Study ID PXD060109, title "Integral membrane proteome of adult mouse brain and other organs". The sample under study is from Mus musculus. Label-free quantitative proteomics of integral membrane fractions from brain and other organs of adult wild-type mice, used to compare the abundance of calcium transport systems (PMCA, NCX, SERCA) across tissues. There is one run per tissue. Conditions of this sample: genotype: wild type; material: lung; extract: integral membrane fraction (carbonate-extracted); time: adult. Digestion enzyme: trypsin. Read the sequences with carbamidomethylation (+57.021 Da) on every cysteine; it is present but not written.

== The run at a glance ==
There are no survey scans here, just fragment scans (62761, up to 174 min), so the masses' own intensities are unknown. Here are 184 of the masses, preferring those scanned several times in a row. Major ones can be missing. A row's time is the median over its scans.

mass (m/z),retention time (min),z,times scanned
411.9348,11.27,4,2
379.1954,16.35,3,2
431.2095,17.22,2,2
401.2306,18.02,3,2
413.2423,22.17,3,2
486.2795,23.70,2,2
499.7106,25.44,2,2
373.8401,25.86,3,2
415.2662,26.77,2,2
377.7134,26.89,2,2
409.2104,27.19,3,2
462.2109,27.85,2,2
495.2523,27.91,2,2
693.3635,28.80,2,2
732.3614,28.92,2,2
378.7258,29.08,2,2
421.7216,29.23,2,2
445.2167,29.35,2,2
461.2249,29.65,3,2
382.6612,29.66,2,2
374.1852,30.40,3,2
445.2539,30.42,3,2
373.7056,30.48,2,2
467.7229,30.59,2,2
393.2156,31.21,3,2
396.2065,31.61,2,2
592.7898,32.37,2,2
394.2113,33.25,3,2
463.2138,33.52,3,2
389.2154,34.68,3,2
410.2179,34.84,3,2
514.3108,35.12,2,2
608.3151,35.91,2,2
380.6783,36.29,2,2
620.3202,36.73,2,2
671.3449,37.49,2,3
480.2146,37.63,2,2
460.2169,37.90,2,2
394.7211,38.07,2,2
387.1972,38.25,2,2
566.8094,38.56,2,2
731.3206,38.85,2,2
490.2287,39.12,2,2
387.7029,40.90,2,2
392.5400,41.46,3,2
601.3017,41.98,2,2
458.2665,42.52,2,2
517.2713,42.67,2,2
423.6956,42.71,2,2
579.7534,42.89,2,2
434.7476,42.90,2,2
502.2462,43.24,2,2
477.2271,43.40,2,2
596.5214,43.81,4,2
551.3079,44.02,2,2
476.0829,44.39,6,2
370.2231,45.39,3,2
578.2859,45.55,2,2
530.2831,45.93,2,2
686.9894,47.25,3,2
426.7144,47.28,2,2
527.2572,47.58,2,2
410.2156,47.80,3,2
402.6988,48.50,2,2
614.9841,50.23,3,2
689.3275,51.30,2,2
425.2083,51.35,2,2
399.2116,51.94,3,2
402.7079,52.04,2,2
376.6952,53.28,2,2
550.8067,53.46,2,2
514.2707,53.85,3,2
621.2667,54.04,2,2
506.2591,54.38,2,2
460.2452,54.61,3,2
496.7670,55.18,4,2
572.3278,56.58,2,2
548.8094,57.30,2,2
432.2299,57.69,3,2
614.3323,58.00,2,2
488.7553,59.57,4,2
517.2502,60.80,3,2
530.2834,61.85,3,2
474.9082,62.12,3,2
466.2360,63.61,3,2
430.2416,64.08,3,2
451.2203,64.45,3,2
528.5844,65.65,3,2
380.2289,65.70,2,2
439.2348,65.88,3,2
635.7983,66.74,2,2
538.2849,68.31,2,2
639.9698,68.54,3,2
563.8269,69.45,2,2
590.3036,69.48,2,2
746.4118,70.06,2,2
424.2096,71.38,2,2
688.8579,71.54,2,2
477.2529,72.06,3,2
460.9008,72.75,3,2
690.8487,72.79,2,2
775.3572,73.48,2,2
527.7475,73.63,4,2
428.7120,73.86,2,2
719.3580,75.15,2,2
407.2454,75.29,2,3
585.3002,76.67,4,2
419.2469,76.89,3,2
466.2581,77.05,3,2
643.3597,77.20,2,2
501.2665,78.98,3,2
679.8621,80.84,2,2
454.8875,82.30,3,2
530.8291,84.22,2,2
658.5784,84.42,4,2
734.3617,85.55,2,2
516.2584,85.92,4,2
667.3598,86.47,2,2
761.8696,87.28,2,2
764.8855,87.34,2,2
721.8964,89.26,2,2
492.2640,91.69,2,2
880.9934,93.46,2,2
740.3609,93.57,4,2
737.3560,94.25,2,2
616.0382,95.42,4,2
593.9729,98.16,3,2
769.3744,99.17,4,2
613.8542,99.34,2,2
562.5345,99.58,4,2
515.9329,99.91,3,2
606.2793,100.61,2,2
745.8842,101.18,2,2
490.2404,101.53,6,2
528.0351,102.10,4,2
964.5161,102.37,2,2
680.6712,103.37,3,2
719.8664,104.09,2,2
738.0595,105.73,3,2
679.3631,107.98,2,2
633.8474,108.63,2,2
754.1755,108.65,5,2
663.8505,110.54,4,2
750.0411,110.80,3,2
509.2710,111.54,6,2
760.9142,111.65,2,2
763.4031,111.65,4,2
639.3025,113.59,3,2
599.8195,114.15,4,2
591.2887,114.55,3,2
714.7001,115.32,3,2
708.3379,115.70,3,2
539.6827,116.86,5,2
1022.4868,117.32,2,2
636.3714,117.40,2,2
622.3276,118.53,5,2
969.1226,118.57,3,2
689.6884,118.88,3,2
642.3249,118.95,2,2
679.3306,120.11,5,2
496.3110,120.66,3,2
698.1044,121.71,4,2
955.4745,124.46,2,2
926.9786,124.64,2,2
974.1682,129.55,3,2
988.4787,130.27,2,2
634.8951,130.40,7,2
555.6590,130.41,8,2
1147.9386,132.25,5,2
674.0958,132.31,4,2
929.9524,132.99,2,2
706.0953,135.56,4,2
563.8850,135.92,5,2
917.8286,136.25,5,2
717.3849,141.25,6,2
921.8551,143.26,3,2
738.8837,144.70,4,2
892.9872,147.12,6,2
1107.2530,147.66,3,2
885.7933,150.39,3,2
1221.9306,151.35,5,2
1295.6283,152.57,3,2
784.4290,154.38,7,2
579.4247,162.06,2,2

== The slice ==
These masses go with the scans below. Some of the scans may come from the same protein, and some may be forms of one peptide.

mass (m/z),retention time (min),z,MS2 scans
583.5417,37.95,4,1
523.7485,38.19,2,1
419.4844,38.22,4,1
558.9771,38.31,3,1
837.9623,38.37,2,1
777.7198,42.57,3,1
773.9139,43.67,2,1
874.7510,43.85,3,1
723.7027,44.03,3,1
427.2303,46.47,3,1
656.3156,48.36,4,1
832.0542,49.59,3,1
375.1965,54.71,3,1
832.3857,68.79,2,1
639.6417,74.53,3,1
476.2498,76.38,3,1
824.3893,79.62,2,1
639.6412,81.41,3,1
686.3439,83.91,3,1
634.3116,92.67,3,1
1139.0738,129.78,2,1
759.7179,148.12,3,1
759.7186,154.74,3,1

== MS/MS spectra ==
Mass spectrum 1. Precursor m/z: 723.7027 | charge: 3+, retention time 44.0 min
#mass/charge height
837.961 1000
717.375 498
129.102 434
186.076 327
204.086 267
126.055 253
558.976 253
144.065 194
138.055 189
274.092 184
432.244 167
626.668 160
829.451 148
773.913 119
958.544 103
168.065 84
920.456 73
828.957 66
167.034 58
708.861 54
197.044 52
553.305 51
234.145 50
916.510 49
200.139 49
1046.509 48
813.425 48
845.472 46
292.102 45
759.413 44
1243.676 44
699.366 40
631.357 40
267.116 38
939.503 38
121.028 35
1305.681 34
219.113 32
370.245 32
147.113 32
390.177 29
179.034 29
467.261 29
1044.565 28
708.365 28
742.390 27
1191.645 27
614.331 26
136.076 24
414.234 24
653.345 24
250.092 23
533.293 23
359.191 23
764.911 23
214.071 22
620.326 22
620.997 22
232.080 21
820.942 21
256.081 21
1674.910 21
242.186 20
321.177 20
Likeliest peptide: KLQNFQAKPSTPTSK with O-linked sugar of composition HexNAc1NeuAc1 (+494.175 Da); the site is not settled (very likely)
Source protein: a variant or close relative of Surfactant protein C (Sftpc, P21841)
Assigned peaks:
* 129.10 = y1-18
* 138.06 = oxonium HexNAc fragment
* 144.07 = oxonium HexNAc fragment
* 147.11 = y1
* 168.07 = oxonium HexNAc-2H2O
* 186.08 = oxonium HexNAc-H2O
* 200.14 = internal AK
* 204.09 = oxonium HexNAc
* 234.15 = y2
* 242.19 = b2
* 274.09 = oxonium NeuAc-H2O
* 292.10 = oxonium NeuAc
* 359.19 = y7^2
* 370.25 = b3
* 390.18 = internal QNF
* 414.23 = y4-18
* 432.24 = y4
* 467.26 = b4-17
* 533.29 = y5
* 558.98 = Y0^3
* 614.33 = b5-17
* 620.33 = y6
* 626.67 = Y1^3
* 631.36 = b5
* 653.35 = y12^2
* 699.37 = y7-18
* 708.37 = y13-18^2
* 708.86 = y13-17^2
* 717.38 = y7
* 742.39 = b6-17
* 759.41 = b6
* 764.91 = b14^2
* 773.91 = y14^2
* 813.43 = b7-17
* 837.96 = Y0^2
* 845.47 = y8
* 916.51 = y9
* 939.50 = Y1^2
* 958.54 = b8
* 1044.57 = y10
* 1191.65 = y11
* 1243.68 = b11
* 1305.68 = y12
* 1674.91 = Y0

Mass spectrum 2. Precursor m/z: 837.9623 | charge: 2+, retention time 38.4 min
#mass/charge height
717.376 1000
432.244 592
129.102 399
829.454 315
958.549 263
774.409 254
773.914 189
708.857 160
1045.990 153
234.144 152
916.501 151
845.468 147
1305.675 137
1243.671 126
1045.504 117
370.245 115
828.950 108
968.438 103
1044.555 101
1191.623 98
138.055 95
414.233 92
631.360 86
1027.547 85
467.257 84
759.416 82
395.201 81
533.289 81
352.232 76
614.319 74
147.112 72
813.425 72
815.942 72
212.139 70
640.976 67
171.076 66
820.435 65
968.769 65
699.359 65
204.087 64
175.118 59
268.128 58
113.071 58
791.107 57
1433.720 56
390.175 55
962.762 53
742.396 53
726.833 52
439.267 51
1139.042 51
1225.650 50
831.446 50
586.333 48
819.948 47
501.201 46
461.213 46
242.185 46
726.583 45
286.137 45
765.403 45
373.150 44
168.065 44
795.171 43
Likeliest peptide: KLQNFQAKPSTPTSK (near certain)
Source protein: a variant or close relative of Surfactant protein C (Sftpc, P21841)
Assigned peaks:
* 129.10 = y1-18
* 147.11 = y1
* 234.14 = y2
* 242.19 = b2
* 268.13 = internal PST-18
* 286.14 = internal PST
* 352.23 = b3-18
* 370.25 = b3
* 390.18 = internal QNF
* 414.23 = y4-18
* 432.24 = y4
* 461.21 = internal NFQA
* 467.26 = b4-17
* 533.29 = y5
* 614.32 = b5-17
* 631.36 = b5
* 699.36 = y7-18
* 708.86 = y13-17^2
* 717.38 = y7
* 742.40 = b6-17
* 759.42 = b6
* 765.40 = y14-17^2
* 773.91 = y14^2
* 813.43 = b7-17
* 828.95 = parent-18^2
* 829.45 = parent-17^2
* 845.47 = y8
* 916.50 = y9
* 958.55 = b8
* 1027.55 = y10-17
* 1044.56 = y10
* 1191.62 = y11
* 1225.65 = b11-18
* 1243.67 = b11
* 1305.68 = y12
* 1433.72 = y13

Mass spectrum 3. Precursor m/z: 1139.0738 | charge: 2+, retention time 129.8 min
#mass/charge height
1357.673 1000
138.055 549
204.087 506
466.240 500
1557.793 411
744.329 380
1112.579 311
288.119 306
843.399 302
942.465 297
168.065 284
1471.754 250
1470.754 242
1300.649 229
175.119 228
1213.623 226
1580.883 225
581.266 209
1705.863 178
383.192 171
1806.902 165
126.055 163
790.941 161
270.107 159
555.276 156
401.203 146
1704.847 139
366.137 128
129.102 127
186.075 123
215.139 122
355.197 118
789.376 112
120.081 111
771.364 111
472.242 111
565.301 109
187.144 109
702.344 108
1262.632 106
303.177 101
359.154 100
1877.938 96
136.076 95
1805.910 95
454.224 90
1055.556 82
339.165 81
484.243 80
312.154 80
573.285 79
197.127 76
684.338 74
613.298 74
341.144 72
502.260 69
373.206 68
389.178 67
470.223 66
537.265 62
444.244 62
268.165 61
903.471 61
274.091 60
Likeliest peptide: ADTIATFSIGSTGIVVYDYQR (near certain)
Source protein: Surfactant protein C (Sftpc, P21841)
Assigned peaks:
* 120.08 = imm. F
* 136.08 = imm. Y
* 175.12 = y1
* 187.14 = internal TI-28
* 197.13 = internal TI-18
* 215.14 = internal TI
* 270.11 = b3-18
* 288.12 = b3
* 303.18 = y2
* 373.21 = a4
* 383.19 = b4-18
* 401.20 = b4
* 444.24 = a5
* 454.22 = b5-18
* 466.24 = y3
* 472.24 = b5
* 555.28 = b6-18
* 573.29 = b6
* 581.27 = y4
* 702.34 = b7-18
* 744.33 = y5
* 789.38 = b8-18
* 843.40 = y6
* 942.47 = y7
* 1055.56 = y8
* 1112.58 = y9
* 1213.62 = y10
* 1300.65 = y11
* 1357.67 = y12
* 1470.75 = y13
* 1471.75 = y13 13C
* 1557.79 = y14
* 1704.85 = y15
* 1705.86 = y15 13C
* 1805.91 = y16
* 1806.90 = y16 13C

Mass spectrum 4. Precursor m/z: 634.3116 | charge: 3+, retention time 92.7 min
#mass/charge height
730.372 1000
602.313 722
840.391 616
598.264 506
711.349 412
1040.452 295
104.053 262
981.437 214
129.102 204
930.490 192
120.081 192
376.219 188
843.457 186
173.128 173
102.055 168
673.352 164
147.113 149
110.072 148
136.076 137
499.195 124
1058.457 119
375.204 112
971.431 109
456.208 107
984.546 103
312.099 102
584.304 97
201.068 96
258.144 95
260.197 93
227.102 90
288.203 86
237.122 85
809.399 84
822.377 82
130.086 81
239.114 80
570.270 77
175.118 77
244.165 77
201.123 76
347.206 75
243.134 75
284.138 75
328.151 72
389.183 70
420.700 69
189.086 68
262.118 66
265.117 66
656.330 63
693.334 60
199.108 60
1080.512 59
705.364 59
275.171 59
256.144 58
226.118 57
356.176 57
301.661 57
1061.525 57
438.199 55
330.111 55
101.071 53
Likeliest peptide: HTEMVLEMSIGAPETQK (near certain)
Source protein: Surfactant protein C (Sftpc, P21841)
Assigned peaks:
* 101.07 = imm. Q
* 102.06 = imm. E
* 104.05 = imm. M
* 110.07 = imm. H
* 129.10 = y1-18
* 130.09 = y1-17
* 147.11 = y1
* 173.13 = internal SI-28
* 199.11 = internal PE-28
* 201.12 = internal SI
* 226.12 = internal GAP
* 227.10 = internal PE
* 239.11 = b2
* 243.13 = internal LE
* 258.14 = y2-17
* 275.17 = y2
* 301.66 = y5^2
* 328.15 = internal PET
* 356.18 = b6^2
* 376.22 = y3
* 389.18 = internal MSIG
* 420.70 = b7^2
* 456.21 = internal PETQ
* 499.20 = b4
* 570.27 = a5
* 584.30 = y5-18
* 598.26 = b5
* 602.31 = y5
* 656.33 = y6-17
* 673.35 = y6
* 693.33 = b6-18
* 711.35 = b6
* 730.37 = y7
* 822.38 = b7-18
* 840.39 = b7
* 843.46 = y8
* 930.49 = y9
* 971.43 = b8
* 1040.45 = b9-18
* 1058.46 = b9
* 1061.53 = y10

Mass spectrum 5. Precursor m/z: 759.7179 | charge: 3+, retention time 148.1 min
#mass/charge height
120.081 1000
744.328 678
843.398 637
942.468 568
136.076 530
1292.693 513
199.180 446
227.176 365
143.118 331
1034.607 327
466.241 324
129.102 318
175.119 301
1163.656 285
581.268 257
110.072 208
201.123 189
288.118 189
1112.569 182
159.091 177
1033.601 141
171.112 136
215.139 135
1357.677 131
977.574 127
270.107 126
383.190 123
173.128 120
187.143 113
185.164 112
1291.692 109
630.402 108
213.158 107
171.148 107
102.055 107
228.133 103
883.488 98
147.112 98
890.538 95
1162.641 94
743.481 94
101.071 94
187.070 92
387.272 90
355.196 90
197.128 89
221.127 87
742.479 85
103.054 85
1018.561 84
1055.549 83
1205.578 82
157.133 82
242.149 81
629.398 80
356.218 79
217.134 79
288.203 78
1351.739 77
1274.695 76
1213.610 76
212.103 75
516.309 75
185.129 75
The same neutral mass as scan 3, in a different charge state, but 18 min later. The peaks in common include that scan's y4, y5, y6, y7, y8, y9, y10 and y12.
Likeliest peptide: ADTIATFSIGSTGIVVYDYQR (near certain)
Source protein: Surfactant protein C (Sftpc, P21841)
Assigned peaks:
* 101.07 = imm. Q
* 120.08 = imm. F
* 136.08 = imm. Y
* 143.12 = internal IG-28
* 157.13 = internal IA-28
* 171.11 = internal IG
* 173.13 = internal SI-28
* 175.12 = y1
* 185.13 = internal IA
* 185.16 = internal IV-28
* 187.07 = b2
* 187.14 = internal TI-28
* 197.13 = internal TI-18
* 201.12 = internal SI
* 213.16 = internal IV
* 215.14 = internal TI
* 270.11 = b3-18
* 288.12 = b3
* 383.19 = b4-18
* 466.24 = y3
* 581.27 = y4
* 744.33 = y5
* 843.40 = y6
* 942.47 = y7
* 1055.55 = y8
* 1112.57 = y9
* 1213.61 = y10
* 1357.68 = y12

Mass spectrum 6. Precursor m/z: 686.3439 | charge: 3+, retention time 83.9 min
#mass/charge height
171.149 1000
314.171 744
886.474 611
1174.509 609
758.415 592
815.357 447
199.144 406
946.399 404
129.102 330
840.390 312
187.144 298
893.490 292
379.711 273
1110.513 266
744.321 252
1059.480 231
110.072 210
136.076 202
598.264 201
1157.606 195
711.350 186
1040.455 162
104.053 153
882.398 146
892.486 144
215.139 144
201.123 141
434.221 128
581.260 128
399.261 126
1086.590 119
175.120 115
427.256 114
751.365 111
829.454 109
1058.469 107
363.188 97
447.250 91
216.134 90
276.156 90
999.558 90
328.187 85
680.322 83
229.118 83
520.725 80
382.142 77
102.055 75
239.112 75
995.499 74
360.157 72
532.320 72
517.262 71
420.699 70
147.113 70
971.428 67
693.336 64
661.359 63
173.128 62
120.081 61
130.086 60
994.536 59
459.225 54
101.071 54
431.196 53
Relative to scan 4, the neutral mass is about 156.10 Da heavier. Shared peaks include that scan's b2, b5, b6, b7, b7^2, b8 and b9. Shifted by that mass, divided by the ion's charge: that scan's y3 to 532.32 (y4 here), y5 to 758.42 (y6 here), y5^2 to 379.71 (y6^2 here), y6 to 829.45 (y7 here), y7 to 886.47 (y8 here).
Likeliest peptide: HTEMVLEMSIGAPETQKR (near certain)
Source protein: Surfactant protein C (Sftpc, P21841)
Assigned peaks:
* 101.07 = imm. Q
* 102.06 = imm. E
* 104.05 = imm. M
* 110.07 = imm. H
* 175.12 = y1
* 239.11 = b2
* 360.16 = internal EMV
* 379.71 = y6^2
* 420.70 = b7^2
* 520.73 = b9-18^2
* 532.32 = y4
* 598.26 = b5
* 661.36 = y5
* 693.34 = b6-18
* 711.35 = b6
* 758.42 = y6
* 829.45 = y7
* 840.39 = b7
* 886.47 = y8
* 971.43 = b8
* 999.56 = y9
* 1040.46 = b9-18
* 1058.47 = b9
* 1086.59 = y10
Probable second peptide in the scan: VVDLMAYM[Oxidation]ASKE [z=2] - b2 199.14, y2 276.16, b3 314.17, y3 363.19, b4 427.26, y4 434.22, y5 581.26, y6 744.32, y7 815.36, y8 946.40, y9 1059.48, y10 1174.51

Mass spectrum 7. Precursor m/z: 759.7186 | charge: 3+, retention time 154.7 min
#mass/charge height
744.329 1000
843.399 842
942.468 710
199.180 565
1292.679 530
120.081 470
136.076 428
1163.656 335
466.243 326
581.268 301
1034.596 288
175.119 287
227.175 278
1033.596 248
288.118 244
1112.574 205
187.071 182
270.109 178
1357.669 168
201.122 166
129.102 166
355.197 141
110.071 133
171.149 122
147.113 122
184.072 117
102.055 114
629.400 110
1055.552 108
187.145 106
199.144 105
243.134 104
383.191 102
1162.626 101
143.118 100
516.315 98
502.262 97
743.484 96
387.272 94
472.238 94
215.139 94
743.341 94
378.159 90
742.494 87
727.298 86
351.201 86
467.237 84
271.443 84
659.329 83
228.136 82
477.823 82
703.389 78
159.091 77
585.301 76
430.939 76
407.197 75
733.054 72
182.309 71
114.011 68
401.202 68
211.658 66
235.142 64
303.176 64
Same neutral mass as scan 3, at another charge, but 25 min later. Recurring here: scan 3's y3, y4, y5, y6, y7, y8, y9 and y12.
Likeliest peptide: ADTIATFSIGSTGIVVYDYQR (near certain)
Source protein: Surfactant protein C (Sftpc, P21841)
Assigned peaks:
* 120.08 = imm. F
* 136.08 = imm. Y
* 171.15 = internal VV-28
* 175.12 = y1
* 187.07 = b2
* 187.15 = internal TI-28
* 199.14 = internal VV
* 201.12 = internal SI
* 215.14 = internal TI
* 270.11 = b3-18
* 288.12 = b3
* 303.18 = y2
* 383.19 = b4-18
* 401.20 = b4
* 466.24 = y3
* 472.24 = b5
* 581.27 = y4
* 727.30 = y5-17
* 744.33 = y5
* 843.40 = y6
* 942.47 = y7
* 1055.55 = y8
* 1112.57 = y9
* 1357.67 = y12
Probable second peptide in the scan: ILEEGSFLLEVLR [z=2] - b2 227.18, y3 387.27, y4 516.32, y5 629.40, y9 1033.60

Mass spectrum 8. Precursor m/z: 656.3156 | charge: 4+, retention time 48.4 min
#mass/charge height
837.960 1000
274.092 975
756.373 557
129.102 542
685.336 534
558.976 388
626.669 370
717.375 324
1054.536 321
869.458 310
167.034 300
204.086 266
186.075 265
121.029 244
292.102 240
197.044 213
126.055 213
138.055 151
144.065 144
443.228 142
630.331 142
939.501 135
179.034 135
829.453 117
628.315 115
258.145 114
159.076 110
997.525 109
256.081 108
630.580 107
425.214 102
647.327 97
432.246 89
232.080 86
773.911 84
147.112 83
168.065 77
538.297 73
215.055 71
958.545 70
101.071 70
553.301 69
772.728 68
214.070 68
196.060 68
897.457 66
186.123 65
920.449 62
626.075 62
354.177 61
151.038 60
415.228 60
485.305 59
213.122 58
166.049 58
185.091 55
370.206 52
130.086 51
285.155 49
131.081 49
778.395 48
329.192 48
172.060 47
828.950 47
Likeliest peptide: unknown

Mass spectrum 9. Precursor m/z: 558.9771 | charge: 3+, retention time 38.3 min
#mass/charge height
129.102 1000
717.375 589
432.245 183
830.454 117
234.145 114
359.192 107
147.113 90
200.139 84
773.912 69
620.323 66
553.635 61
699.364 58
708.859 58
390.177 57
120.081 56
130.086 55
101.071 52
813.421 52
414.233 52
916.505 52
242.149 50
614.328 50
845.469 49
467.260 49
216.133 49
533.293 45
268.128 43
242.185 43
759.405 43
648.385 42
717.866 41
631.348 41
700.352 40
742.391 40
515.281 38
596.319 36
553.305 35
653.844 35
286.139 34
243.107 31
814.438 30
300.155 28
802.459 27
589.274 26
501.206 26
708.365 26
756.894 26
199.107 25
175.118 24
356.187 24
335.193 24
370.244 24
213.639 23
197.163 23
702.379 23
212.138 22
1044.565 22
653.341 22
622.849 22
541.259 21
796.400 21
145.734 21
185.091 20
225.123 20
The same neutral mass as scan 2, in a different charge state and at about the same time. Recurring here: scan 2's y2, y4, y5, y7, y8, y9, y10 and y14^2.
Likeliest peptide: KLQNFQAKPSTPTSK (near certain)
Source protein: a variant or close relative of Surfactant protein C (Sftpc, P21841)
Assigned peaks:
* 101.07 = imm. Q
* 120.08 = imm. F
* 129.10 = y1-18
* 130.09 = y1-17
* 147.11 = y1
* 185.09 = internal PS
* 199.11 = internal TP
* 200.14 = internal AK
* 216.13 = y2-18
* 234.15 = y2
* 242.15 = internal LQ
* 242.19 = b2
* 243.11 = internal QN
* 268.13 = internal PST-18
* 286.14 = internal PST
* 300.16 = internal TPT
* 335.19 = y3
* 359.19 = y7^2
* 370.24 = b3
* 390.18 = internal QNF
* 414.23 = y4-18
* 432.25 = y4
* 467.26 = b4-17
* 515.28 = y5-18
* 533.29 = y5
* 553.31 = parent-17^3
* 553.64 = parent-17^3 13C
* 596.32 = y11^2
* 614.33 = b5-17
* 620.32 = y6
* 631.35 = b5
* 653.34 = y12^2
* 653.84 = y12^2 13C
* 699.36 = y7-18
* 700.35 = y7-17
* 708.37 = y13-18^2
* 708.86 = y13-17^2
* 717.38 = y7
* 742.39 = b6-17
* 759.41 = b6
* 773.91 = y14^2
* 802.46 = a7
* 813.42 = b7-17
* 830.45 = b7
* 845.47 = y8
* 916.51 = y9
* 1044.57 = y10

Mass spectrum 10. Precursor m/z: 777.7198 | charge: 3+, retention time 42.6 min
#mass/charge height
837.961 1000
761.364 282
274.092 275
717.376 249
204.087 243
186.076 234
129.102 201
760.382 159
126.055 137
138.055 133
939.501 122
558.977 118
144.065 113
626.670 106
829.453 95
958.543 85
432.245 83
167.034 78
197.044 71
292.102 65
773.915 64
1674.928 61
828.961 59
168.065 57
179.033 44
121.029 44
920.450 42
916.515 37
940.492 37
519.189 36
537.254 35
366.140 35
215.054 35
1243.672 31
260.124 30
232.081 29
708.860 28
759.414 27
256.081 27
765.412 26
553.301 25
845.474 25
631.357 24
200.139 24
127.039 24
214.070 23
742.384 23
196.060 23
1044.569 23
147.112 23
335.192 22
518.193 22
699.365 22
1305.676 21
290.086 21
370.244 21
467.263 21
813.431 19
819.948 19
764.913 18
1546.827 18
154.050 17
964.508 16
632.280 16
Likeliest peptide: KLQNFQAKPSTPTSK with O-linked sugar of composition HexNAc1Hex1NeuAc1 (+656.228 Da); the site is not settled (very likely)
Source protein: a variant or close relative of Surfactant protein C (Sftpc, P21841)
Assigned peaks:
* 129.10 = y1-18
* 138.06 = oxonium HexNAc fragment
* 144.07 = oxonium HexNAc fragment
* 147.11 = y1
* 168.07 = oxonium HexNAc-2H2O
* 186.08 = oxonium HexNAc-H2O
* 200.14 = internal AK
* 204.09 = oxonium HexNAc
* 274.09 = oxonium NeuAc-H2O
* 292.10 = oxonium NeuAc
* 335.19 = y3
* 366.14 = oxonium HexHexNAc
* 370.24 = b3
* 432.25 = y4
* 467.26 = b4-17
* 558.98 = Y0^3
* 626.67 = Y1^3
* 631.36 = b5
* 699.37 = y7-18
* 708.86 = y13-17^2
* 717.38 = y7
* 742.38 = b6-17
* 759.41 = b6
* 764.91 = b14^2
* 765.41 = y14-17^2
* 773.92 = y14^2
* 813.43 = b7-17
* 837.96 = Y0^2
* 845.47 = y8
* 916.52 = y9
* 939.50 = Y1^2
* 958.54 = b8
* 1044.57 = y10
* 1243.67 = b11
* 1305.68 = y12
* 1546.83 = y14
* 1674.93 = Y0

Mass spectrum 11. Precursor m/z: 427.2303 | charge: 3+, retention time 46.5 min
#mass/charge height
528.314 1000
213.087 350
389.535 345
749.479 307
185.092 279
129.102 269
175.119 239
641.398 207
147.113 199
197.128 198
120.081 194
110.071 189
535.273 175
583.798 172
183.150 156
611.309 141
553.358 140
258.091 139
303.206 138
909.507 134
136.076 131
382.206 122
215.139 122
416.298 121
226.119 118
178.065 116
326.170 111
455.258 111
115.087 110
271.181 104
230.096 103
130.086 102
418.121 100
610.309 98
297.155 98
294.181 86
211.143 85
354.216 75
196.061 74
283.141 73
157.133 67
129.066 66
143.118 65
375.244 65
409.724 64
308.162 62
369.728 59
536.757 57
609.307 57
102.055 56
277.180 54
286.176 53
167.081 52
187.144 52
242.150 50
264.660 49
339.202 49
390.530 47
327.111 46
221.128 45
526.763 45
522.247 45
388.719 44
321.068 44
Likeliest peptide: IPCCPVHLKR (near certain)
Source protein: Surfactant protein C (Sftpc, P21841)
Assigned peaks:
* 110.07 = imm. H
* 175.12 = y1
* 183.15 = a2
* 211.14 = b2
* 277.18 = y4^2
* 375.24 = y6^2
* 389.54 = y9^3
* 416.30 = y3
* 418.12 = internal PCC
* 455.26 = y7^2
* 526.76 = y8-17^2
* 535.27 = y8^2
* 553.36 = y4
* 583.80 = y9^2
* 749.48 = y6
* 909.51 = y7

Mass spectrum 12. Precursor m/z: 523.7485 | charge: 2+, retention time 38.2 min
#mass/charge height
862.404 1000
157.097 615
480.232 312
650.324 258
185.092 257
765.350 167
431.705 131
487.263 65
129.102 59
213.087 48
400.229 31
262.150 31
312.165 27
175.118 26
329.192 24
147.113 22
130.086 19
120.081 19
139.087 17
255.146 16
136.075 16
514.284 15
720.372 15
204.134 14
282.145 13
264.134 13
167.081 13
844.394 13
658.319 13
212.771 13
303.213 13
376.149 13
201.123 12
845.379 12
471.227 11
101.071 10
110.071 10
Likeliest peptide: SPPDYSAGPR (near certain)
Source protein: Surfactant protein C (Sftpc, P21841)
Assigned peaks:
* 136.08 = imm. Y
* 157.10 = a2
* 167.08 = b2-18
* 175.12 = y1
* 185.09 = b2
* 213.09 = internal PD
* 255.15 = y2-17
* 264.13 = b3-18
* 282.15 = b3
* 312.17 = y3-17
* 329.19 = y3
* 376.15 = internal PDY
* 400.23 = y4
* 431.71 = y8^2
* 471.23 = y9-18^2
* 480.23 = y9^2
* 487.26 = y5
* 650.32 = y6
* 765.35 = y7
* 844.39 = y8-18
* 845.38 = y8-17
* 862.40 = y8

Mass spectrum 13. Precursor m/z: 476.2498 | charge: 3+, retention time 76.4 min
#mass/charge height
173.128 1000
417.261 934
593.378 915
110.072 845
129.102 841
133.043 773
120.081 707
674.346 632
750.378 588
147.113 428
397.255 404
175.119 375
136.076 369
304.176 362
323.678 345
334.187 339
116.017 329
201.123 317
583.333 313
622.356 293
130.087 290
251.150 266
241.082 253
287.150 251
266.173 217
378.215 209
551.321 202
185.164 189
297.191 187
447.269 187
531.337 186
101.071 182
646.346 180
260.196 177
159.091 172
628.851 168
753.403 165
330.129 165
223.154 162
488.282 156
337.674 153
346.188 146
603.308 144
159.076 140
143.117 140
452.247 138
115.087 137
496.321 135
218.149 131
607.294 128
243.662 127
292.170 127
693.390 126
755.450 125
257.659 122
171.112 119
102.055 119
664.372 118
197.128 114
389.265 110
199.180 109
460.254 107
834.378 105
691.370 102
Likeliest peptide: FRIPCCPVHLK (very likely)
Source protein: Surfactant protein C (Sftpc, P21841)
Assigned peaks:
* 110.07 = imm. H
* 120.08 = imm. F
* 129.10 = y1-18
* 130.09 = y1-17
* 133.04 = imm. C(cam)
* 147.11 = y1
* 257.66 = b4^2
* 260.20 = y2
* 287.15 = b2-17
* 297.19 = y5^2
* 304.18 = b2
* 334.19 = internal PVH
* 337.67 = b5^2
* 389.27 = a3
* 397.26 = y3
* 417.26 = b3
* 447.27 = internal PVHL
* 496.32 = y4
* 593.38 = y5
* 646.35 = a5
* 674.35 = b5
* 753.40 = y6
* 834.38 = b6

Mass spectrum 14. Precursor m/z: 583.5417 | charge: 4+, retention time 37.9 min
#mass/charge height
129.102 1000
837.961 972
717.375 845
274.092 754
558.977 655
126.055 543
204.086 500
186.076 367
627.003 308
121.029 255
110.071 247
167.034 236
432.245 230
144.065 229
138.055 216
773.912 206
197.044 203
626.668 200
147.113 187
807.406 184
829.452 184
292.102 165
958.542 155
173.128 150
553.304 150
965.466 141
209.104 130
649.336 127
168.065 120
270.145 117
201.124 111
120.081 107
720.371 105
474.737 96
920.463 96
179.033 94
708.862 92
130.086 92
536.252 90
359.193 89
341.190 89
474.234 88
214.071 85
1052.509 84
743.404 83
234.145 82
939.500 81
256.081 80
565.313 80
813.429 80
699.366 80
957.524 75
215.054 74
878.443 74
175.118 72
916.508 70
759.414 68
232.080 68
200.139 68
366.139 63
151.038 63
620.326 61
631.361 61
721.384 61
Likeliest peptide: KLQNFQAKPSTPTSK and O-linked sugar of composition HexNAc1Hex1NeuAc1 (+656.228 Da), position not fixed by the fragments (very likely)
Source protein: a variant or close relative of Surfactant protein C (Sftpc, P21841)
Assigned peaks:
* 120.08 = imm. F
* 129.10 = y1-18
* 130.09 = y1-17
* 138.06 = oxonium HexNAc fragment
* 144.07 = oxonium HexNAc fragment
* 147.11 = y1
* 168.07 = oxonium HexNAc-2H2O
* 186.08 = oxonium HexNAc-H2O
* 200.14 = internal AK
* 204.09 = oxonium HexNAc
* 234.15 = y2
* 274.09 = oxonium NeuAc-H2O
* 292.10 = oxonium NeuAc
* 359.19 = y7^2
* 366.14 = oxonium HexHexNAc
* 432.25 = y4
* 558.98 = Y0^3
* 620.33 = y6
* 626.67 = Y1^3
* 627.00 = Y1^3 13C
* 631.36 = b5
* 699.37 = y7-18
* 708.86 = y13-17^2
* 717.38 = y7
* 721.38 = b13^2
* 759.41 = b6
* 773.91 = y14^2
* 813.43 = b7-17
* 837.96 = Y0^2
* 916.51 = y9
* 939.50 = Y1^2
* 958.54 = b8

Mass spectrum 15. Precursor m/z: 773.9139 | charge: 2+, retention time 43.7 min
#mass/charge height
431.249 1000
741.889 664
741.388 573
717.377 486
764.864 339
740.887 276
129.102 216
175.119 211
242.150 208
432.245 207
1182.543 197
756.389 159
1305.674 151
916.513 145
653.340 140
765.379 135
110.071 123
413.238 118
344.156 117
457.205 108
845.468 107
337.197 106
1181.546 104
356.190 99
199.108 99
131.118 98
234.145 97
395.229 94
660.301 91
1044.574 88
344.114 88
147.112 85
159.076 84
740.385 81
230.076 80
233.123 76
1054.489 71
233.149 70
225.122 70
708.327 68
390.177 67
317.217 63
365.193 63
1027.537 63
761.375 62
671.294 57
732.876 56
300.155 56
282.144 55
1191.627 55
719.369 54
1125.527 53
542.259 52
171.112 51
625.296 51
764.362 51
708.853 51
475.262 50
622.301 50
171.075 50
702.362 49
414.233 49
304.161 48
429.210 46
Against scan 9, this peptide measures about 128.10 Da lighter. Recurring here: that scan's y1, y2, y4, y7, y8, y9, y10 and y12^2. Moved by the same mass: that scan's b3 to 242.15 (b2 here), b7 to 702.36 (b6 here).
Likeliest peptide: LQNFQAKPSTPTSK (near certain)
Source protein: a variant or close relative of Surfactant protein C (Sftpc, P21841)
Assigned peaks:
* 129.10 = y1-18
* 147.11 = y1
* 225.12 = b2-17
* 234.15 = y2
* 242.15 = b2
* 282.14 = internal TPT-18
* 300.16 = internal TPT
* 356.19 = b3
* 390.18 = internal QNF
* 414.23 = y4-18
* 432.25 = y4
* 475.26 = internal FQAK
* 653.34 = y12^2
* 702.36 = b6
* 708.85 = y13-17^2
* 717.38 = y7
* 845.47 = y8
* 916.51 = y9
* 1027.54 = y10-17
* 1044.57 = y10
* 1191.63 = y11
* 1305.67 = y12

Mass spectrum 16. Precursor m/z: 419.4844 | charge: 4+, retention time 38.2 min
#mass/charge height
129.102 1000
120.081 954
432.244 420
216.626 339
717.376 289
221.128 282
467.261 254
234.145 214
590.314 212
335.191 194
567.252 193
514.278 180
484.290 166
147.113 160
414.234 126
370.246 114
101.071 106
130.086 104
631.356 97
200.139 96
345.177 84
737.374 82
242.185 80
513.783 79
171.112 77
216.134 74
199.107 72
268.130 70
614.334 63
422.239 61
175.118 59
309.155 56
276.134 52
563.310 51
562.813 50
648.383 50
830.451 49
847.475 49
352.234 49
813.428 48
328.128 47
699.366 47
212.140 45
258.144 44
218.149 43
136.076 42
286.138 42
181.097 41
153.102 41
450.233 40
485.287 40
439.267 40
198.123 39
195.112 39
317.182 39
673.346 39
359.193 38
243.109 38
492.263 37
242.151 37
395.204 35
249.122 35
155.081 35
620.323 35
The same neutral mass as scan 9, at another charge and at about the same time. The peaks in common include scan 9's b7, y1, y2, y3, y4, y6, y7 and y7^2.
Likeliest peptide: KLQNFQAKPSTPTSK (near certain)
Source protein: a variant or close relative of Surfactant protein C (Sftpc, P21841)
Assigned peaks:
* 101.07 = imm. Q
* 120.08 = imm. F
* 129.10 = y1-18
* 130.09 = y1-17
* 147.11 = y1
* 171.11 = internal TP-28
* 181.10 = internal TP-18
* 199.11 = internal TP
* 200.14 = internal AK
* 216.13 = y2-18
* 216.63 = y4^2
* 234.15 = y2
* 242.15 = internal LQ
* 242.19 = b2
* 243.11 = internal QN
* 258.14 = y5-18^2
* 268.13 = internal PST-18
* 276.13 = internal FQ
* 286.14 = internal PST
* 317.18 = y3-18
* 335.19 = y3
* 352.23 = b3-18
* 359.19 = y7^2
* 370.25 = b3
* 414.23 = y4-18
* 432.24 = y4
* 467.26 = b4-17
* 484.29 = b4
* 513.78 = y10-18^2
* 514.28 = y10-17^2
* 562.81 = b10-18^2
* 563.31 = b10-17^2
* 614.33 = b5-17
* 620.32 = y6
* 631.36 = b5
* 699.37 = y7-18
* 717.38 = y7
* 813.43 = b7-17
* 830.45 = b7

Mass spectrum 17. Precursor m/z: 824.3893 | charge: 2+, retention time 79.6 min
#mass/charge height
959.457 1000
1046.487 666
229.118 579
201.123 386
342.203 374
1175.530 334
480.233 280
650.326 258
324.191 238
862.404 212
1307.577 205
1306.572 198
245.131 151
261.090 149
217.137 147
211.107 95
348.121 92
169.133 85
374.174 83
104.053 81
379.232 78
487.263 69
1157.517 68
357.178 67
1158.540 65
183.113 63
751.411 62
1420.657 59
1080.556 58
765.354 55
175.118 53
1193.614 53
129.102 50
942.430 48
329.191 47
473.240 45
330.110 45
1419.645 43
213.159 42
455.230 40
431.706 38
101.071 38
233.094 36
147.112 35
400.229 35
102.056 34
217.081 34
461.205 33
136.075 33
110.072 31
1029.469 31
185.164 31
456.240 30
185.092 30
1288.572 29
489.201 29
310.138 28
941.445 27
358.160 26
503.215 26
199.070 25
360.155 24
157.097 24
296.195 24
Relative to scan 12, the neutral mass is about 601.28 Da heavier. Shared peaks include that scan's y3, y4, y5, y6, y7, y8, y8^2 and y9^2.
Likeliest peptide: EVLMESPPDYSAGPR (near certain)
Source protein: Surfactant protein C (Sftpc, P21841)
Assigned peaks:
* 102.06 = a1
* 104.05 = imm. M
* 136.08 = imm. Y
* 157.10 = internal SP-28
* 175.12 = y1
* 185.09 = internal SP
* 185.16 = internal VL-28
* 199.07 = internal ES-18
* 201.12 = a2
* 211.11 = b2-18
* 213.16 = internal VL
* 217.08 = internal ES
* 217.14 = internal LM-28
* 229.12 = b2
* 233.09 = internal ME-28
* 245.13 = internal LM
* 261.09 = internal ME
* 310.14 = internal PPD
* 324.19 = b3-18
* 329.19 = y3
* 330.11 = internal MES-18
* 342.20 = b3
* 348.12 = internal MES
* 374.17 = y7-18^2
* 400.23 = y4
* 431.71 = y8^2
* 455.23 = b4-18
* 461.21 = internal LMES
* 473.24 = b4
* 480.23 = y9^2
* 487.26 = y5
* 650.33 = y6
* 765.35 = y7
* 862.40 = y8
* 941.45 = y9-18
* 942.43 = y9-17
* 959.46 = y9
* 1029.47 = y10-17
* 1046.49 = y10
* 1157.52 = y11-18
* 1175.53 = y11
* 1288.57 = y12-18
* 1306.57 = y12
* 1307.58 = y12 13C
* 1419.65 = y13
* 1420.66 = y13 13C

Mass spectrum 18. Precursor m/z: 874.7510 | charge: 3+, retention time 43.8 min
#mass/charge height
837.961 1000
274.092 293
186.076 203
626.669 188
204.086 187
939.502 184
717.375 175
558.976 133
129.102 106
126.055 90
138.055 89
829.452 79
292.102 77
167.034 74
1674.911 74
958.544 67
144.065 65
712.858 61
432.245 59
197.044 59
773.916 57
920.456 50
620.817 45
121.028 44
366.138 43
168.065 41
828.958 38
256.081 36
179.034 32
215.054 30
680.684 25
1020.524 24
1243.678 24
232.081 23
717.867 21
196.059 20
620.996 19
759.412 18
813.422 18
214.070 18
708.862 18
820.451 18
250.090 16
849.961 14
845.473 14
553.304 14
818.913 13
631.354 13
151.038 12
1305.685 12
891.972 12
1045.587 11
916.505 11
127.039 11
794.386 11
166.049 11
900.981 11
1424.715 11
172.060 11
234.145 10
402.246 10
Likeliest peptide: KLQNFQAKPSTPTSK, carrying O-linked sugar of composition HexNAc1Hex1NeuAc2 (+947.323 Da) at an undetermined site (very likely)
Source protein: a variant or close relative of Surfactant protein C (Sftpc, P21841)
Assigned peaks:
* 129.10 = y1-18
* 138.06 = oxonium HexNAc fragment
* 144.07 = oxonium HexNAc fragment
* 168.07 = oxonium HexNAc-2H2O
* 186.08 = oxonium HexNAc-H2O
* 204.09 = oxonium HexNAc
* 234.15 = y2
* 274.09 = oxonium NeuAc-H2O
* 292.10 = oxonium NeuAc
* 366.14 = oxonium HexHexNAc
* 432.25 = y4
* 558.98 = Y0^3
* 626.67 = Y1^3
* 631.35 = b5
* 708.86 = y13-17^2
* 717.38 = y7
* 759.41 = b6
* 773.92 = y14^2
* 813.42 = b7-17
* 837.96 = Y0^2
* 845.47 = y8
* 916.51 = y9
* 939.50 = Y1^2
* 958.54 = b8
* 1243.68 = b11
* 1305.69 = y12
* 1674.91 = Y0

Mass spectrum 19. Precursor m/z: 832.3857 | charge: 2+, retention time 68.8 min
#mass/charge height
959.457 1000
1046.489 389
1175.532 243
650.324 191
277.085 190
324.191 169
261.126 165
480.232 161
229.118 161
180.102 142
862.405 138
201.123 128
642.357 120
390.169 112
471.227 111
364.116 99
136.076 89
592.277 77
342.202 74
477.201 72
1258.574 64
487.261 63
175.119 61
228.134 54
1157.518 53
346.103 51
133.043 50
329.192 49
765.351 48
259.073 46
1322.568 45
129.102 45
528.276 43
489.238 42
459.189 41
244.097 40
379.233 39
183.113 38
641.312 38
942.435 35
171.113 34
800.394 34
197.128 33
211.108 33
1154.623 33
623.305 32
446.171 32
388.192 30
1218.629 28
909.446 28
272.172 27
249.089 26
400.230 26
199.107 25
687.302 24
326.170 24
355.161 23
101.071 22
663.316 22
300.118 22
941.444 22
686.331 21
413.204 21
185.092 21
Relative to scan 17, the neutral mass is about 15.99 Da heavier. Recurring here: scan 17's y5, y6, y7, y8, y9, y9^2, y10 and y11. Shifted by that mass: that scan's b4 to 489.24, y12 to 1322.57.
Likeliest peptide: EVLM[Oxidation]ESPPDYSAGPR (near certain)
Source protein: Surfactant protein C (Sftpc, P21841)
Assigned peaks:
* 136.08 = imm. Y
* 175.12 = y1
* 185.09 = internal SP
* 201.12 = a2
* 211.11 = b2-18
* 229.12 = b2
* 249.09 = internal M[Oxidation]E-28
* 259.07 = internal M[Oxidation]E-18
* 261.13 = internal LM[Oxidation]
* 272.17 = y2
* 277.09 = internal M[Oxidation]E
* 324.19 = b3-18
* 329.19 = y3
* 342.20 = b3
* 346.10 = internal M[Oxidation]ES-18
* 364.12 = internal M[Oxidation]ES
* 390.17 = internal LM[Oxidation]E
* 400.23 = y4
* 471.23 = b4-18
* 477.20 = internal LM[Oxidation]ES
* 480.23 = y9^2
* 487.26 = y5
* 489.24 = b4
* 641.31 = b6-64
* 650.32 = y6
* 687.30 = b6-18
* 765.35 = y7
* 862.41 = y8
* 941.44 = y9-18
* 942.44 = y9-17
* 959.46 = y9
* 1046.49 = y10
* 1157.52 = y11-18
* 1175.53 = y11
* 1258.57 = y12-64
* 1322.57 = y12

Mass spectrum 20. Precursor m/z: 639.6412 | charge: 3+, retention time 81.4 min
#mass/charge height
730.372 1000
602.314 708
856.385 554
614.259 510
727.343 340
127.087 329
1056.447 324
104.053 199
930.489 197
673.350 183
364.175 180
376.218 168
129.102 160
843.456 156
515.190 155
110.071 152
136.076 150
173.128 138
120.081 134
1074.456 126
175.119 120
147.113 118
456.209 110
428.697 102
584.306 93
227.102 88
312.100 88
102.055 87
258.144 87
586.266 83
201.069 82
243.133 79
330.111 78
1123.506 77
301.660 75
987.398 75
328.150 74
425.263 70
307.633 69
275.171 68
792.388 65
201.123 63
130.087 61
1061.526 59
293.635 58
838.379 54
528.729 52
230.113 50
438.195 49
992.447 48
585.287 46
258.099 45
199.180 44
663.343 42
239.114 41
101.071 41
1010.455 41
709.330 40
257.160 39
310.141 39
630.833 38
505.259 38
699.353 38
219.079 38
Relative to scan 4, the neutral mass is about 15.99 Da heavier. The peaks in common include that scan's y3, y5, y5^2, y6, y7, y8, y9 and y10. Moved by the same mass, divided by the ion's charge: scan 4's b4 to 515.19, b5 to 614.26, b6 to 727.34, b6^2 to 364.18, b7 to 856.39.
Likeliest peptide: HTEM[Oxidation]VLEMSIGAPETQK (near certain)
Source protein: Surfactant protein C (Sftpc, P21841)
Assigned peaks:
* 101.07 = imm. Q
* 102.06 = imm. E
* 104.05 = imm. M
* 110.07 = imm. H
* 129.10 = y1-18
* 130.09 = y1-17
* 147.11 = y1
* 173.13 = internal SI-28
* 201.07 = internal MS-18
* 201.12 = internal SI
* 219.08 = internal MS
* 227.10 = internal PE
* 230.11 = internal TQ
* 239.11 = b2
* 243.13 = internal LE
* 257.16 = y2-18
* 258.10 = b4^2
* 258.14 = y2-17
* 275.17 = y2
* 301.66 = y5^2
* 307.63 = b5^2
* 310.14 = internal PET-18
* 328.15 = internal PET
* 364.18 = b6^2
* 376.22 = y3
* 428.70 = b7^2
* 456.21 = internal PETQ
* 505.26 = y4
* 515.19 = b4
* 528.73 = b9-18^2
* 584.31 = y5-18
* 585.29 = y5-17
* 586.27 = a5
* 602.31 = y5
* 614.26 = b5
* 663.34 = b6-64
* 673.35 = y6
* 699.35 = a6
* 709.33 = b6-18
* 727.34 = b6
* 730.37 = y7
* 792.39 = b7-64
* 838.38 = b7-18
* 843.46 = y8
* 856.39 = b7
* 930.49 = y9
* 1010.46 = b9-64
* 1056.45 = b9-18
* 1061.53 = y10
* 1074.46 = b9

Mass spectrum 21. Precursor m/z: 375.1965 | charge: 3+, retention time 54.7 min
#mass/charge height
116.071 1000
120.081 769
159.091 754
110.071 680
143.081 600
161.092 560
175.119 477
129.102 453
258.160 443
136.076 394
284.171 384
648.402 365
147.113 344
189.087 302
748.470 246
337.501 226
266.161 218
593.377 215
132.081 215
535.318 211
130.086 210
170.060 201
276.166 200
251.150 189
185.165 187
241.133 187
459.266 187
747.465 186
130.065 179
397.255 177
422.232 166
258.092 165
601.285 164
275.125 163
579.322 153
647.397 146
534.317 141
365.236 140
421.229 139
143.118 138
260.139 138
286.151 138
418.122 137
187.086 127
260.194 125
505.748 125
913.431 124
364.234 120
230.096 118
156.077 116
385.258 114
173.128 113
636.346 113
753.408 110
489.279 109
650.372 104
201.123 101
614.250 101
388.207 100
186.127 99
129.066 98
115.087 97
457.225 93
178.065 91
Relative to scan 11, this peptide measures about 156.10 Da lighter. Shifted by that mass, divided by the ion's charge: scan 11's y3 to 260.19 (y2 here), y4 to 397.26 (y3 here), y6 to 593.38 (y5 here), y7 to 753.41 (y6 here), y8^2 to 457.23 (y7^2 here).
Likeliest peptide: IPCCPVHLK (very likely)
Source protein: Surfactant protein C (Sftpc, P21841)
Assigned peaks:
* 110.07 = imm. H
* 129.10 = y1-18
* 130.09 = y1-17
* 147.11 = y1
* 260.19 = y2
* 337.50 = y8^3
* 397.26 = y3
* 457.23 = y7^2
* 505.75 = y8^2
* 593.38 = y5
* 753.41 = y6
* 913.43 = y7

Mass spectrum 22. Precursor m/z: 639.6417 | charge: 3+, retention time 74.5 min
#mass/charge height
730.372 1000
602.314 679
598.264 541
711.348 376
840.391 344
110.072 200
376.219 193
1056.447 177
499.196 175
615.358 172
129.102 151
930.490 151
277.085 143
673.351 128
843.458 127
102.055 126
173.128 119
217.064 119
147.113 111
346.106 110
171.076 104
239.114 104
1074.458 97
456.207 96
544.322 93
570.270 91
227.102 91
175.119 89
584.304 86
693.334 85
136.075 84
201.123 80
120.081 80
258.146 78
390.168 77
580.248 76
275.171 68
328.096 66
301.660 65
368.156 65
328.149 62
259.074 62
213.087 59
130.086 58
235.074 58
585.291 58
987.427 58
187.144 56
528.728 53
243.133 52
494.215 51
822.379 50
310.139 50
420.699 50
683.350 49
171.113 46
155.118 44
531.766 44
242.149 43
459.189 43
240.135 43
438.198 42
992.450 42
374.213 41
The same precursor as scan 20, but 7 min earlier. A modification may sit on another residue here, which would move the fragments between the two sites. Recurring here: that scan's y2, y3, y5, y5^2, y6, y7, y8 and y9.
Likeliest peptide: HTEMVLEM[Oxidation]SIGAPETQK (near certain)
Source protein: Surfactant protein C (Sftpc, P21841)
Assigned peaks:
* 102.06 = imm. E
* 110.07 = imm. H
* 129.10 = y1-18
* 130.09 = y1-17
* 147.11 = y1
* 171.11 = internal IG
* 173.13 = internal SI-28
* 201.12 = internal SI
* 217.06 = internal M[Oxidation]S-18
* 227.10 = internal PE
* 235.07 = internal M[Oxidation]S
* 239.11 = b2
* 242.15 = internal IGA
* 243.13 = internal LE
* 258.15 = y2-17
* 259.07 = internal EM[Oxidation]-18
* 275.17 = y2
* 277.09 = internal EM[Oxidation]
* 301.66 = y5^2
* 310.14 = internal PET-18
* 328.15 = internal PET
* 368.16 = b3
* 376.22 = y3
* 390.17 = internal LEM[Oxidation]
* 420.70 = b7^2
* 456.21 = internal PETQ
* 494.22 = b8^2
* 499.20 = b4
* 528.73 = b9-18^2
* 570.27 = a5
* 584.30 = y5-18
* 585.29 = y5-17
* 598.26 = b5
* 602.31 = y5
* 673.35 = y6
* 683.35 = a6
* 693.33 = b6-18
* 711.35 = b6
* 730.37 = y7
* 822.38 = b7-18
* 840.39 = b7
* 843.46 = y8
* 930.49 = y9
* 987.43 = b8
* 1056.45 = b9-18
* 1074.46 = b9

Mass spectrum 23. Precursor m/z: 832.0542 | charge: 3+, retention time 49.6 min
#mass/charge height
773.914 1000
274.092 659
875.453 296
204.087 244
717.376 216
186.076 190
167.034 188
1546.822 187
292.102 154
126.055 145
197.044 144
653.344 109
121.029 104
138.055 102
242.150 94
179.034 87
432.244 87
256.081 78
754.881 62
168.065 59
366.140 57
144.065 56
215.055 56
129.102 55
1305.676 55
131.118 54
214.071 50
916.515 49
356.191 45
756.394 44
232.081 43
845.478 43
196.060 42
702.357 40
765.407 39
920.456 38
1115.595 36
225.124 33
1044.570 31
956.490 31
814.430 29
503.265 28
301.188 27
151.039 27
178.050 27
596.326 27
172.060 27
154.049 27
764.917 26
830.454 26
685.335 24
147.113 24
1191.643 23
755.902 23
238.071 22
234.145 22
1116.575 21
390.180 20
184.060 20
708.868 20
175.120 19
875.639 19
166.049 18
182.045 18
Likeliest peptide: LQNFQAKPSTPTSK, carrying O-linked sugar of composition HexNAc1Hex1NeuAc2 (+947.323 Da) at an undetermined site (very likely)
Source protein: a variant or close relative of Surfactant protein C (Sftpc, P21841)
Assigned peaks:
* 129.10 = y1-18
* 138.06 = oxonium HexNAc fragment
* 144.07 = oxonium HexNAc fragment
* 147.11 = y1
* 168.07 = oxonium HexNAc-2H2O
* 186.08 = oxonium HexNAc-H2O
* 204.09 = oxonium HexNAc
* 225.12 = b2-17
* 234.15 = y2
* 242.15 = b2
* 274.09 = oxonium NeuAc-H2O
* 292.10 = oxonium NeuAc
* 356.19 = b3
* 366.14 = oxonium HexHexNAc
* 390.18 = internal QNF
* 432.24 = y4
* 503.27 = b4
* 596.33 = y11^2
* 653.34 = y12^2
* 685.34 = b6-17
* 702.36 = b6
* 708.87 = y13-17^2
* 717.38 = y7
* 773.91 = Y0^2
* 830.45 = b7
* 845.48 = y8
* 875.45 = Y1^2
* 916.52 = y9
* 1044.57 = y10
* 1115.60 = b10
* 1191.64 = y11
* 1305.68 = y12
* 1546.82 = Y0

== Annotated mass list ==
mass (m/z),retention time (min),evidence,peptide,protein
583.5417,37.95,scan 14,"KLQNFQAKPSTPTSK, carrying O-linked sugar of composition HexNAc1Hex1NeuAc1 (+656.228 Da) at an undetermined site",a variant or close relative of Sftpc
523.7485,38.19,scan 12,SPPDYSAGPR,Sftpc
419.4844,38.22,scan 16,KLQNFQAKPSTPTSK,a variant or close relative of Sftpc
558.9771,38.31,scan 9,KLQNFQAKPSTPTSK,a variant or close relative of Sftpc
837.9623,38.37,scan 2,KLQNFQAKPSTPTSK,a variant or close relative of Sftpc
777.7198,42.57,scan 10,"KLQNFQAKPSTPTSK plus O-linked sugar of composition HexNAc1Hex1NeuAc1 (+656.228 Da), site not determined",a variant or close relative of Sftpc
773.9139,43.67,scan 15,LQNFQAKPSTPTSK,a variant or close relative of Sftpc
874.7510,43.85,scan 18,"KLQNFQAKPSTPTSK and O-linked sugar of composition HexNAc1Hex1NeuAc2 (+947.323 Da), position not fixed by the fragments",a variant or close relative of Sftpc
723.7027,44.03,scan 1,"KLQNFQAKPSTPTSK and O-linked sugar of composition HexNAc1NeuAc1 (+494.175 Da), position not fixed by the fragments",a variant or close relative of Sftpc
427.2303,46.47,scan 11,IPCCPVHLKR,Sftpc
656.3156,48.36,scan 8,unknown,-
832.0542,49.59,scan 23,"LQNFQAKPSTPTSK and O-linked sugar of composition HexNAc1Hex1NeuAc2 (+947.323 Da), position not fixed by the fragments",a variant or close relative of Sftpc
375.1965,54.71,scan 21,IPCCPVHLK,Sftpc
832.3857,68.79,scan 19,EVLM[Oxidation]ESPPDYSAGPR,Sftpc
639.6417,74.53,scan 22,HTEMVLEM[Oxidation]SIGAPETQK,Sftpc
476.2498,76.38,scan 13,FRIPCCPVHLK,Sftpc
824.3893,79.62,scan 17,EVLMESPPDYSAGPR,Sftpc
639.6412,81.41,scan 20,HTEM[Oxidation]VLEMSIGAPETQK,Sftpc
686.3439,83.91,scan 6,HTEMVLEMSIGAPETQKR,Sftpc
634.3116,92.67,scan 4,HTEMVLEMSIGAPETQK,Sftpc
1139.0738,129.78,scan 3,ADTIATFSIGSTGIVVYDYQR,Sftpc
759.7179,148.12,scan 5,ADTIATFSIGSTGIVVYDYQR,Sftpc
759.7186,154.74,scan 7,ADTIATFSIGSTGIVVYDYQR,Sftpc

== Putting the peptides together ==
- Scans 1, 2, 3, 4, 5, 6, 7, 9, 10, 11, 12, 13, 14, 15, 16, 17, 18, 19, 20, 21, 22 and 23: 10 peptides of Surfactant protein C (Sftpc, P21841) or of its close relatives.